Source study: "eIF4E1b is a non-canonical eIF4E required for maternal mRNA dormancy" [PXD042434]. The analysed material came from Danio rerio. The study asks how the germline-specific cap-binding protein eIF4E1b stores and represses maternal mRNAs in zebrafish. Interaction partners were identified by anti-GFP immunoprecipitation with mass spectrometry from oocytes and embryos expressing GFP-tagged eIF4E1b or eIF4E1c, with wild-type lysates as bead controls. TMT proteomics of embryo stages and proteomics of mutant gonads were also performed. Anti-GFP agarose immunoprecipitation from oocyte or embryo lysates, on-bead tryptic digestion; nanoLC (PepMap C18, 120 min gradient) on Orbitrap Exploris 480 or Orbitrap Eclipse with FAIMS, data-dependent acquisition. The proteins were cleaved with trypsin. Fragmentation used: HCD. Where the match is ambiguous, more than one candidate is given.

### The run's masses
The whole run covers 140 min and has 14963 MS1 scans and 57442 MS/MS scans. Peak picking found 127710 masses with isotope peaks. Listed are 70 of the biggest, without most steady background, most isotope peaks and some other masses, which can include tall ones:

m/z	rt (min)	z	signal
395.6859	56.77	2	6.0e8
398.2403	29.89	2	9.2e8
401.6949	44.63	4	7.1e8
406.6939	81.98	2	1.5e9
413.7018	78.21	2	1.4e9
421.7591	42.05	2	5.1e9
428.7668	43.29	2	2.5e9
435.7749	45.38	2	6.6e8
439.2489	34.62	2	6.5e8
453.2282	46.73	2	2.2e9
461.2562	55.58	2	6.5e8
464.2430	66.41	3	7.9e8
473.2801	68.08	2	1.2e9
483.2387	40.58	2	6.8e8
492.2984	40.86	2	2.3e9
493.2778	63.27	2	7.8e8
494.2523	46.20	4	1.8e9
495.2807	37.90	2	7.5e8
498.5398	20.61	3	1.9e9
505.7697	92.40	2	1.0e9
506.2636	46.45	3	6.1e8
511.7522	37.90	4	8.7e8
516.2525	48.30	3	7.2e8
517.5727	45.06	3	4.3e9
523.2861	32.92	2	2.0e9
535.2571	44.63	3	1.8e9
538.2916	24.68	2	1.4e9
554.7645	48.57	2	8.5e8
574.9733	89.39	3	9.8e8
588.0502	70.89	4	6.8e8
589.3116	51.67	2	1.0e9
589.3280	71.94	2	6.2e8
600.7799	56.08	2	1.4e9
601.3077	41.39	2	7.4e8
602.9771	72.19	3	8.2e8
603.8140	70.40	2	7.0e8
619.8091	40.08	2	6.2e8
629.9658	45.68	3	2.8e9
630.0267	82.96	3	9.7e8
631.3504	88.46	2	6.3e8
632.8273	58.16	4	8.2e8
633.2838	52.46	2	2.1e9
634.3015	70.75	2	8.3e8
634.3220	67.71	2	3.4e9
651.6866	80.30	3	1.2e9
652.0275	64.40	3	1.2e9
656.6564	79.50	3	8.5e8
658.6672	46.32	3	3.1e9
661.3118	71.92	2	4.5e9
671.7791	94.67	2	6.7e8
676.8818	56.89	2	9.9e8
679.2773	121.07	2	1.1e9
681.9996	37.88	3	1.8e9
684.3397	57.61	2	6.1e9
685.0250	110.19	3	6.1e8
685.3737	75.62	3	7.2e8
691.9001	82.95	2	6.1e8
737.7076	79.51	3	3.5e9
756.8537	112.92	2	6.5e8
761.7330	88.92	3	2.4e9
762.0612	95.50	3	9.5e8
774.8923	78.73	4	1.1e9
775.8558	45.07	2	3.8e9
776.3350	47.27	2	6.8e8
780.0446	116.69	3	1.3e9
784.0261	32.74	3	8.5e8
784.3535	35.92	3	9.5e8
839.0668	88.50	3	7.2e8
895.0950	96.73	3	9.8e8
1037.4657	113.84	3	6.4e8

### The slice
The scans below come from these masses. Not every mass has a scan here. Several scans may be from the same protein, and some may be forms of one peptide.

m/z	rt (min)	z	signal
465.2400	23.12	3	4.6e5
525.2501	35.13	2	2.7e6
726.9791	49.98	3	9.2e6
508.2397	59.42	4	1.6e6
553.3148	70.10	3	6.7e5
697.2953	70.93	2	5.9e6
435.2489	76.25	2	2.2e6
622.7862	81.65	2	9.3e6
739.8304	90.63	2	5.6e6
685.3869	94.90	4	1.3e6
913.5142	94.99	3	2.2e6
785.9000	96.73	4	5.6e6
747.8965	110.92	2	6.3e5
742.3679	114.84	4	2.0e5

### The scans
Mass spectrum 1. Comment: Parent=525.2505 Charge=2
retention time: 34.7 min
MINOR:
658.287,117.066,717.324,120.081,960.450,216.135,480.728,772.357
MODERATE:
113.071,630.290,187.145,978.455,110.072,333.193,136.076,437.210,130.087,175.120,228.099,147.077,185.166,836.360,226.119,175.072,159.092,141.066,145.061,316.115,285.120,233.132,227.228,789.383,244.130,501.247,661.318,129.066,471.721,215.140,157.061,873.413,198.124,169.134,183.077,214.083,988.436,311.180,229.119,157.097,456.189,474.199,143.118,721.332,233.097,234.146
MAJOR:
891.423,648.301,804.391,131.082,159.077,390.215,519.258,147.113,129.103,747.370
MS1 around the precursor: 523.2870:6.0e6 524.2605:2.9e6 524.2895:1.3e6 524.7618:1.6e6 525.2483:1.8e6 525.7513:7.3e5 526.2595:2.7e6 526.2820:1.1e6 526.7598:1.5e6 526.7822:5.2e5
Best candidate: ASSGVEEGWK [0.99]
What each peak is:
117.066,SG-CO internal
129.103,y1-H2O
130.087,y1-NH3
131.082,a2
141.066,b2-H2O
145.061,SG internal
147.077,SS-CO internal
147.113,y1
157.061,SS-H2O internal
157.097,GV internal
159.077,b2
159.092,immonium W
175.072,SS internal
226.119,SGV-H2O internal
228.099,b3-H2O
229.119,VE internal
244.130,SGV internal
285.120,b4-H2O
316.115,EEG internal
333.193,y2
390.215,y3
437.210,y8-H2O^2
480.728,y9-H2O^2
501.247,y4-H2O
519.258,y4
630.290,y5-H2O
648.301,y5
747.370,y6
804.391,y7
873.413,y8-H2O
891.423,y8
960.450,y9-H2O
978.455,y9

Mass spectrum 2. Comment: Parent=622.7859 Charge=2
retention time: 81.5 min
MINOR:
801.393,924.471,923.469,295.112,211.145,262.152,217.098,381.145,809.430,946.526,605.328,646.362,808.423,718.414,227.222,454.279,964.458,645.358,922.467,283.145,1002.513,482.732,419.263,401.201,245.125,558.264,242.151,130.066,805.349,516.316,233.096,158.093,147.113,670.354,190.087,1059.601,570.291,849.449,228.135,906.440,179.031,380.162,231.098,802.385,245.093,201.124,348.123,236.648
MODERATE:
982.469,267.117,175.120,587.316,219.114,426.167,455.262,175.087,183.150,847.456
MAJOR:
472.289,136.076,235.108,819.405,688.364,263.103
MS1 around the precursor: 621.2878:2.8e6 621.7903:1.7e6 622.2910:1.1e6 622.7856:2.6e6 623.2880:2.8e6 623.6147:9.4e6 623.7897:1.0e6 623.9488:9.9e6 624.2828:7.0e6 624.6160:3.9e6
Best candidate: DFYMTDPISR [0.99]
What each peak is:
136.076,immonium Y
158.093,y1-NH3
175.120,y1
183.150,PI-CO internal
201.124,IS internal
211.145,PI internal
233.096,MT internal
235.108,a2
245.093,b2-H2O
245.125,y2-NH3
262.152,y2
263.103,b2
267.117,YM-CO internal
295.112,YM internal
348.123,MTD internal
401.201,y7-H2O^2
426.167,b3
454.279,y4-H2O
455.262,y4-NH3
472.289,y4
482.732,y8-H2O^2
570.291,y5-NH3
587.316,y5
670.354,y6-H2O
688.364,y6
801.393,y7-H2O
802.385,y7-NH3
819.405,y7
964.458,y8-H2O
982.469,y8

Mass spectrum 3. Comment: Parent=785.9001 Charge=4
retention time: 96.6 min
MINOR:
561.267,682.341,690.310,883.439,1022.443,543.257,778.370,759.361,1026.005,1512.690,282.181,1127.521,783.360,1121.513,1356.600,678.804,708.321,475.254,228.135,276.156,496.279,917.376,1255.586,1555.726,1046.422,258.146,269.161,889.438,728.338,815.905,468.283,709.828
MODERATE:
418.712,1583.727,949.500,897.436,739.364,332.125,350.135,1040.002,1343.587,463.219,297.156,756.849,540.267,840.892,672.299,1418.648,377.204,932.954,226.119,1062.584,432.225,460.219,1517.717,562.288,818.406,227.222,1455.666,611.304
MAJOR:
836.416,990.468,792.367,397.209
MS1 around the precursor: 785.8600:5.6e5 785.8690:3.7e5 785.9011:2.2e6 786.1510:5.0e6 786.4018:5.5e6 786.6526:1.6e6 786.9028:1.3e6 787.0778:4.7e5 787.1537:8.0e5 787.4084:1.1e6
Best candidate: DSFIVYQGHHGDVGAPIADVILPGAAYTEK [0.99]
What each peak is:
226.119,GAP internal
228.135,VGA internal
258.146,y2-H2O
276.156,y2
282.181,API internal
297.156,PGAA internal
332.125,b3-H2O
350.135,b3
377.204,y3
397.209,PIAD internal
418.712,y8^2
460.219,PGAAY internal
463.219,b4
475.254,y9^2
496.279,PIADV internal
540.267,y4
561.267,PGAAYT internal
562.288,b5
611.304,y5
678.804,b12^2
682.341,y6
728.338,b13^2
739.364,y7
756.849,b14^2
783.360,b15-H2O^2
792.367,b15^2
818.406,y8-H2O
836.416,y8
840.892,b16^2
897.436,b17^2
932.954,b18^2
949.500,y9
990.468,b19^2
1040.002,b20^2
1062.584,y10
1356.600,b12
1455.666,b13
1512.690,b14
1555.726,a15
1583.727,b15

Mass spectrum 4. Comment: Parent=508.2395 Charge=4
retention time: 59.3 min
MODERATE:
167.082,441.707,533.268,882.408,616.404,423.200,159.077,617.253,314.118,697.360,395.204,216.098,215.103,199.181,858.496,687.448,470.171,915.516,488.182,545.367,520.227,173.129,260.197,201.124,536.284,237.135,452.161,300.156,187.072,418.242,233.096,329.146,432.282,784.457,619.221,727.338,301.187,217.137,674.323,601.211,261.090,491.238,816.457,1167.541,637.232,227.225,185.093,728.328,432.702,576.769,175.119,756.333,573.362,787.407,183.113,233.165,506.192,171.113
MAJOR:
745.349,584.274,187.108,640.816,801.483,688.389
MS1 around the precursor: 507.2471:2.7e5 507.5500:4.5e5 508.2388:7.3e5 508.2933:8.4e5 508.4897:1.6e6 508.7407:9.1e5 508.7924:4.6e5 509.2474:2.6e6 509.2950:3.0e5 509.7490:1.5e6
Best candidate: EMASSMLIGEVHPDDRDK [0.99]
What each peak is:
159.077,AS internal
171.113,IG internal
187.072,GE internal
233.096,a2
237.135,VH internal
261.090,b2
300.156,IGE internal
314.118,b3-H2O
418.242,y3
423.200,GEVH internal
432.702,y7-H2O^2
441.707,y7^2
488.182,b5-H2O
491.238,y8^2
506.192,b5
533.268,y4
584.274,y10^2
619.221,b6-H2O
637.232,b6
640.816,y11^2
697.360,y12^2
727.338,y6-H2O
728.328,y6-NH3
745.349,y6
882.408,y7
1167.541,y10

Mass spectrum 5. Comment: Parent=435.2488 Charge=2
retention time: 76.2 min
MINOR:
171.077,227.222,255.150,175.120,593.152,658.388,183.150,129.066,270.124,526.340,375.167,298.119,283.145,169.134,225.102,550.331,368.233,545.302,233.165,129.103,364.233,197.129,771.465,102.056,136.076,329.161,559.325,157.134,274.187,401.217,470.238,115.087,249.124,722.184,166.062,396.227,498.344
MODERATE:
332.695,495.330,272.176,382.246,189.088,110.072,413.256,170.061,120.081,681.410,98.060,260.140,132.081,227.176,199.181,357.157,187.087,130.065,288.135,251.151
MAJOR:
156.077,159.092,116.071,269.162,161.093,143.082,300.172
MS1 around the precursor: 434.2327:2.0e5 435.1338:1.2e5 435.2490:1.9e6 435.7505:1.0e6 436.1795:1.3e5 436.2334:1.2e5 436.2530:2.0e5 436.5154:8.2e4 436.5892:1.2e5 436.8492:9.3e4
Best candidate: STWIIIH [0.98]
What each peak is:
110.072,immonium H
156.077,y1
159.092,immonium W
161.093,a2
171.077,b2-H2O
189.088,b2
199.181,II-CO internal
227.176,II internal
251.151,y2-H2O
260.140,TW-CO internal
269.162,y2
270.124,TW-H2O internal
272.176,WI-CO internal
288.135,TW internal
300.172,WI internal
357.157,b3-H2O
364.233,y3-H2O
375.167,b3
382.246,y3
401.217,TWI internal
413.256,WII internal
470.238,b4-H2O
495.330,y4
526.340,WIII internal
681.410,y5

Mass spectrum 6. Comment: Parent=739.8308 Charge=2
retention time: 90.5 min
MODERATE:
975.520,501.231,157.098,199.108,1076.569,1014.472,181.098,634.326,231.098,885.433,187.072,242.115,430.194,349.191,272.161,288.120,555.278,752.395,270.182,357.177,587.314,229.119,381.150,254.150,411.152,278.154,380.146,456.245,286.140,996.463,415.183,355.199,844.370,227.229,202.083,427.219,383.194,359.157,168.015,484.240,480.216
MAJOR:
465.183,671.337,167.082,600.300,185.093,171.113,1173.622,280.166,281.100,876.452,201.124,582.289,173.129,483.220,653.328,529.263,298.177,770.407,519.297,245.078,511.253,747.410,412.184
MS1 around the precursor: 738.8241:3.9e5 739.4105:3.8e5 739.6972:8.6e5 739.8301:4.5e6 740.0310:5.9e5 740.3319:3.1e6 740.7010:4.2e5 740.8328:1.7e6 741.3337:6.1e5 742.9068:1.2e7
Best candidate: AVTEGAAAVDEPSIC[+45.9877] [0.90]
What each peak is:
168.015,y1
171.113,b2
254.150,b3-H2O
272.161,b3
280.166,PSI-H2O internal
281.100,y2
286.140,AVD internal
288.120,TEG internal
298.177,PSI internal
357.177,AAVD internal
359.157,TEGA internal
383.194,b4-H2O
415.183,AVDE internal
427.219,EPSI internal
465.183,y4
511.253,b6-H2O
529.263,b6
582.289,b7-H2O
600.300,b7
653.328,b8-H2O
671.337,b8
752.395,b9-H2O
770.407,b9
885.433,b10
996.463,b11-H2O
1014.472,b11

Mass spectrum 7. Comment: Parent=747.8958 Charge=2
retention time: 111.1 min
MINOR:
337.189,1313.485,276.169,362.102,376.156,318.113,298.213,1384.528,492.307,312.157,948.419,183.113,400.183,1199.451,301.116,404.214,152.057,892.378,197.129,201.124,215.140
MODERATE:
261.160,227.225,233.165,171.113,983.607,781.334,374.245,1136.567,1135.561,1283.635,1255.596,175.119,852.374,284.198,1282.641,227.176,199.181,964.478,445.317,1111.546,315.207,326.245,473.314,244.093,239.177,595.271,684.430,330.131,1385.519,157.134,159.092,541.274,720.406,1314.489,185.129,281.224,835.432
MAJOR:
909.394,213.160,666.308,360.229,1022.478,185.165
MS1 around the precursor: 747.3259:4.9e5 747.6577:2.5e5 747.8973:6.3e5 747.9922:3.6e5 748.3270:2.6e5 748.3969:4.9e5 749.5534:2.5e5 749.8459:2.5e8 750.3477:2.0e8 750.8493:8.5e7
Best candidate: VLFLLGADAGC[+45.9877]ITR [0.90]
What each peak is:
171.113,LG internal
175.119,y1
185.165,a2
197.129,IT-H2O internal
199.181,LL-CO internal
213.160,b2
215.140,IT internal
227.176,LL internal
233.165,LF-CO internal
244.093,GAD internal
261.160,LF internal
276.169,y2
284.198,LLG internal
360.229,b3
374.245,LFL internal
445.317,a4
473.314,b4
595.271,y5
666.308,y6
781.334,y7
852.374,y8
909.394,y9
1022.478,y10
1135.561,y11
1136.567,y11+i
1282.641,y12
1283.635,y12+i

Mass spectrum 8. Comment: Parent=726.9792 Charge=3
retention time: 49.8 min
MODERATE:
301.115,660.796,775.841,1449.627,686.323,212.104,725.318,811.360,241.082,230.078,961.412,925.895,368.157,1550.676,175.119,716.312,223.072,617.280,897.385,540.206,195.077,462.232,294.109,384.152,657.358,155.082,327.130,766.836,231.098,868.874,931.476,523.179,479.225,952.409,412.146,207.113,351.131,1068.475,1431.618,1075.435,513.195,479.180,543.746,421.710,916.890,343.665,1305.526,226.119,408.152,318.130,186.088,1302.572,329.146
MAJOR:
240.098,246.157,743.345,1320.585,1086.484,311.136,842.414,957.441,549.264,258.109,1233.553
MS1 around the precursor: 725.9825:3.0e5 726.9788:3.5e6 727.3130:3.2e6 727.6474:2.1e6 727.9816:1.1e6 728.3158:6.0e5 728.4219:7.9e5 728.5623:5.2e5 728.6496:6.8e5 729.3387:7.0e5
Best candidate: EQAGGDATESFEDVGHSTDAR [0.99]
What each peak is:
175.119,y1
186.088,AGG internal
230.078,GGD internal
231.098,TE internal
240.098,b2-H2O
241.082,b2-NH3
246.157,y2
258.109,b2
301.115,AGGD internal
311.136,b3-H2O
318.130,TES internal
329.146,b3
343.665,y6^2
368.157,b4-H2O
421.710,y8^2
462.232,y4
479.180,SFED internal
479.225,y9^2
540.206,b6-H2O
543.746,y10^2
549.264,y5
617.280,y11^2
660.796,y12^2
686.323,y6
716.312,y13-H2O^2
725.318,y13^2
743.345,y7
766.836,y14-H2O^2
775.841,y14^2
811.360,y15^2
842.414,y8
868.874,y16^2
897.385,y17^2
916.890,y18-H2O^2
925.895,y18^2
952.409,y19-H2O^2
957.441,y9
961.412,y19^2
1068.475,y10-H2O
1075.435,b11-H2O
1086.484,y10
1233.553,y11
1302.572,y12-H2O
1320.585,y12
1431.618,y13-H2O
1449.627,y13
1550.676,y14

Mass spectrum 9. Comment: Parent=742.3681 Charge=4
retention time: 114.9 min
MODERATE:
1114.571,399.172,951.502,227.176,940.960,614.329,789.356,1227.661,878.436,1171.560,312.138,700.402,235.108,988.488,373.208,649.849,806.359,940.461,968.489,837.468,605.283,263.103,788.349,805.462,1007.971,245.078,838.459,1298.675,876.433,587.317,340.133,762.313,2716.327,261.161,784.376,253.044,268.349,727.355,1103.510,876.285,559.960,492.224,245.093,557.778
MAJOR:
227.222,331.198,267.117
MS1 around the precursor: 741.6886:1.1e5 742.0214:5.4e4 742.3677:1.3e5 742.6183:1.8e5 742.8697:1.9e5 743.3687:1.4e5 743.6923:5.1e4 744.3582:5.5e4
Best candidate: no confident match

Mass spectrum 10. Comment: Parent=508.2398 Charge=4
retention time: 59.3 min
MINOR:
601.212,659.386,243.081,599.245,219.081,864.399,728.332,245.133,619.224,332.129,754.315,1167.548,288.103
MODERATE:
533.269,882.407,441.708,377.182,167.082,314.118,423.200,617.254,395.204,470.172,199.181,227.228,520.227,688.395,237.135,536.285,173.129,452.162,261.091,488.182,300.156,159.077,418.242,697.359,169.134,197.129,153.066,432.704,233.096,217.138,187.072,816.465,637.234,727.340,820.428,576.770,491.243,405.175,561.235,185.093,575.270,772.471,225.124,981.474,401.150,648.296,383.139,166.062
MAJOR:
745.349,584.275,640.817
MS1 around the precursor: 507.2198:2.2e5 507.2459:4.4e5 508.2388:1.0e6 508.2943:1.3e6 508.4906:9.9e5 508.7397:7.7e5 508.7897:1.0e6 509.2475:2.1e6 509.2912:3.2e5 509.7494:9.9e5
The same precursor as scan 4 and at about the same time. Recurring here: scan 4's y6, y7, y7^2, y8^2, y10, y10^2, y11^2 and y12^2.
Best candidate: EMASSMLIGEVHPDDRDK [0.99]
What each peak is:
159.077,AS internal
187.072,GE internal
217.138,ML-CO internal
219.081,SM internal
233.096,a2
237.135,VH internal
243.081,b2-H2O
245.133,ML internal
261.091,b2
300.156,IGE internal
314.118,b3-H2O
332.129,b3
401.150,b4-H2O
418.242,y3
423.200,GEVH internal
432.704,y7-H2O^2
441.708,y7^2
488.182,b5-H2O
491.243,y8^2
533.269,y4
575.270,y10-H2O^2
584.275,y10^2
599.245,PDDRD internal
619.224,b6-H2O
637.234,b6
640.817,y11^2
648.296,y5
697.359,y12^2
727.340,y6-H2O
745.349,y6
864.399,y7-H2O
882.407,y7
981.474,y8
1167.548,y10

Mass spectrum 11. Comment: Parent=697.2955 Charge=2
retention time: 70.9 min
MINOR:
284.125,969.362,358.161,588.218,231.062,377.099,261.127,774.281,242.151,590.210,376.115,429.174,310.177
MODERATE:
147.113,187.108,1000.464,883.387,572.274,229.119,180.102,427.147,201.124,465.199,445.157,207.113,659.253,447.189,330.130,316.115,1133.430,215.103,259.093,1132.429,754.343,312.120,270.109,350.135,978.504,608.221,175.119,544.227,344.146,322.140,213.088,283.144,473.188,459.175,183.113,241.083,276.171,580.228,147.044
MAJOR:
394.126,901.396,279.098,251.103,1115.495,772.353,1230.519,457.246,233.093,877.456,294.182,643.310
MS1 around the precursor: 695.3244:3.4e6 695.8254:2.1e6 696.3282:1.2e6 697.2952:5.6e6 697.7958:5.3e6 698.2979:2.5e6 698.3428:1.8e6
Best candidate: YDDVEEAN(deam)YFK [0.99]
What each peak is:
147.113,y1
187.108,DV-CO internal
201.124,VE-CO internal
215.103,DV internal
229.119,VE internal
231.062,DD internal
241.083,EE-H2O internal
251.103,a2
259.093,EE internal
276.171,y2-H2O
279.098,b2
294.182,y2
316.115,EAN(deam) internal
330.130,DDV internal
344.146,DVE internal
350.135,AN(deam)Y internal
358.161,VEE internal
376.115,b3-H2O
394.126,b3
445.157,EEAN(deam) internal
457.246,y3
459.175,DDVE internal
473.188,DVEE internal
572.274,y4
643.310,y5
754.343,y6-H2O
772.353,y6
883.387,y7-H2O
901.396,y7
1000.464,y8
1115.495,y9
1230.519,y10

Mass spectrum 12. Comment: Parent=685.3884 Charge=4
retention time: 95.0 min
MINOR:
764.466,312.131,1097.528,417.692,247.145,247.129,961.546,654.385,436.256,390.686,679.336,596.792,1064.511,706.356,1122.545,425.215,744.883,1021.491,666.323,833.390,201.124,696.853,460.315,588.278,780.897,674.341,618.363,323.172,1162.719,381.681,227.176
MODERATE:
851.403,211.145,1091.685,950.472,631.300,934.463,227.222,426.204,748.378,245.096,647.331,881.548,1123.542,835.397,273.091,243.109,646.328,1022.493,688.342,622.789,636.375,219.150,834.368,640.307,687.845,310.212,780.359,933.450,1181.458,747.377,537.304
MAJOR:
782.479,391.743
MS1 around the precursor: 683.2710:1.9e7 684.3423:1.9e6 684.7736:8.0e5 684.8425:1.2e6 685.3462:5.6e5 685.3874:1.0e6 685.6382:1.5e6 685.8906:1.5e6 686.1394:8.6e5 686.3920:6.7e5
Best candidate: QAHELSNAVNQSLLAAPLVPPQLTVK [0.99]
What each peak is:
201.124,LS internal
211.145,PL internal
227.176,LL internal
243.109,NQ internal
310.212,PLV internal
323.172,PPQ internal
381.681,b7-H2O^2
390.686,b7^2
391.743,y7^2
417.692,b8-NH3^2
426.204,b8^2
436.256,PPQL internal
460.315,y4
537.304,PPQLT internal
588.278,b11-NH3^2
596.792,b11^2
631.300,b12-H2O^2
636.375,PPQLTV internal
640.307,b12^2
666.323,b6
687.845,b13-H2O^2
688.342,b13-NH3^2
696.853,b13^2
744.883,b14-NH3^2
764.466,y7-H2O
780.359,b7
782.479,y7
833.390,b8-H2O
851.403,b8
881.548,y8
933.450,b9-NH3
950.472,b9
1064.511,b10
1091.685,y10
1162.719,y11

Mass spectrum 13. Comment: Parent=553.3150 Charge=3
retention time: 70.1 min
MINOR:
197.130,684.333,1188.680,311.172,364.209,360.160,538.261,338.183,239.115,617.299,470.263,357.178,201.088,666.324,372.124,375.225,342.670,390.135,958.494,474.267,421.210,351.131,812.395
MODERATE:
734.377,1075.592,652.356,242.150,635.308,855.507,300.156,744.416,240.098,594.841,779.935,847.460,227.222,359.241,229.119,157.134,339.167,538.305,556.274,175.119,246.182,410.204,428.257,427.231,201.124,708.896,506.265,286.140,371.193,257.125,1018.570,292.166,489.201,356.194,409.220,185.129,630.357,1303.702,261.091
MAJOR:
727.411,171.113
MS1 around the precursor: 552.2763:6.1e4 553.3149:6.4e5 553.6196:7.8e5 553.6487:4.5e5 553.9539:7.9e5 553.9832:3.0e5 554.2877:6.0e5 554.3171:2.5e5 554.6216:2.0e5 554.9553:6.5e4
Best candidate: VAALDLGYKPGVDAIR [0.99]
What each peak is:
157.134,AL-CO internal
171.113,b2
175.119,y1
185.129,AL internal
201.124,LD-CO internal
229.119,LD internal
242.150,b3
286.140,DLG internal
292.166,YK internal
300.156,ALD internal
359.241,y3
364.209,y7^2
371.193,AALD internal
428.257,y8^2
470.263,b5
474.267,y4
538.305,y10^2
594.841,y11^2
630.357,y6
652.356,y12^2
708.896,y13^2
727.411,y7
744.416,y14^2
779.935,y15^2
855.507,y8
1018.570,y9
1075.592,y10
1188.680,y11
1303.702,y12

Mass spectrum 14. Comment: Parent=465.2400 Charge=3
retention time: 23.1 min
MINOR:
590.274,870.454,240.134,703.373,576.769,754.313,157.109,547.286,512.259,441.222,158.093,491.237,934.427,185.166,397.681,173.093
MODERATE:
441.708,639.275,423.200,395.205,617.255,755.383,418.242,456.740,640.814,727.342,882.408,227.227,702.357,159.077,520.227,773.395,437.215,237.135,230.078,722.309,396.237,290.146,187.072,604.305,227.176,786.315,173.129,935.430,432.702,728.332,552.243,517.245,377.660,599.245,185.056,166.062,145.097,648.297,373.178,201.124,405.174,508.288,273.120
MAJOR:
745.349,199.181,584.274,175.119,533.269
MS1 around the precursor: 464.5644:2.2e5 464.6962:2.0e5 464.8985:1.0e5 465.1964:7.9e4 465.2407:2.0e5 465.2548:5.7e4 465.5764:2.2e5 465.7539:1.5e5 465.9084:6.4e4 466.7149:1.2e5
Compared with scan 4, this peptide measures about 636.23 Da lighter. Recurring here: scan 4's y3, y4, y6, y7, y7^2, y8^2, y10^2 and y11^2.
Best candidate: LIGEVHPDDRDK [0.99]
What each peak is:
159.077,GE-CO internal
187.072,GE internal
199.181,a2
227.176,b2
237.135,VH internal
373.178,y6^2
418.242,y3
423.200,GEVH internal
432.702,y7-H2O^2
441.708,y7^2
491.237,y8^2
533.269,y4
584.274,y10^2
599.245,PDDRD internal
640.814,y11^2
648.297,y5
727.342,y6-H2O
745.349,y6
882.408,y7

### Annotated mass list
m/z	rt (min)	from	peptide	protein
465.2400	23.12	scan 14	LIGEVHPDDRDK	cyb5a
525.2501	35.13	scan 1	ASSGVEEGWK	ndufs1
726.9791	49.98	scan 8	EQAGGDATESFEDVGHSTDAR	cyb5a
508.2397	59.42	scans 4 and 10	EMASSMLIGEVHPDDRDK	cyb5a
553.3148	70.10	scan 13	VAALDLGYKPGVDAIR	ndufs1
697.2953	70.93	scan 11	YDDVEEAN(deam)YFK	ndufs1
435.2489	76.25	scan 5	STWIIIH	cyb5a
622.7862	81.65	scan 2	DFYMTDPISR	ndufs1
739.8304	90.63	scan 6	AVTEGAAAVDEPSIC[+45.9877]	ndufs1
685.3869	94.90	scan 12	QAHELSNAVNQSLLAAPLVPPQLTVK	ndufs1
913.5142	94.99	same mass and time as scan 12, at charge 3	QAHELSNAVNQSLLAAPLVPPQLTVK	ndufs1
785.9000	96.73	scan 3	DSFIVYQGHHGDVGAPIADVILPGAAYTEK	ndufs1
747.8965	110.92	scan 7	VLFLLGADAGC[+45.9877]ITR	ndufs1
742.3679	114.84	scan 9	unassigned	-

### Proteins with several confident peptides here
- Scans 1, 2, 3, 6, 7, 11, 12 and 13: 8 peptides of NADH-ubiquinone oxidoreductase 75 kDa subunit, mitochondrial (ndufs1, Q5RKM2). These scans cover residues 506-515, 527-542, 548-561, 567-596, 660-706 and 717-731 of its 731 residues.
- Scans 4, 5, 8, 10 and 14: 4 peptides of Cytochrome b5 (cyb5a, Q7T341). These scans cover residues 27-33 and 55-93 of its 137 residues.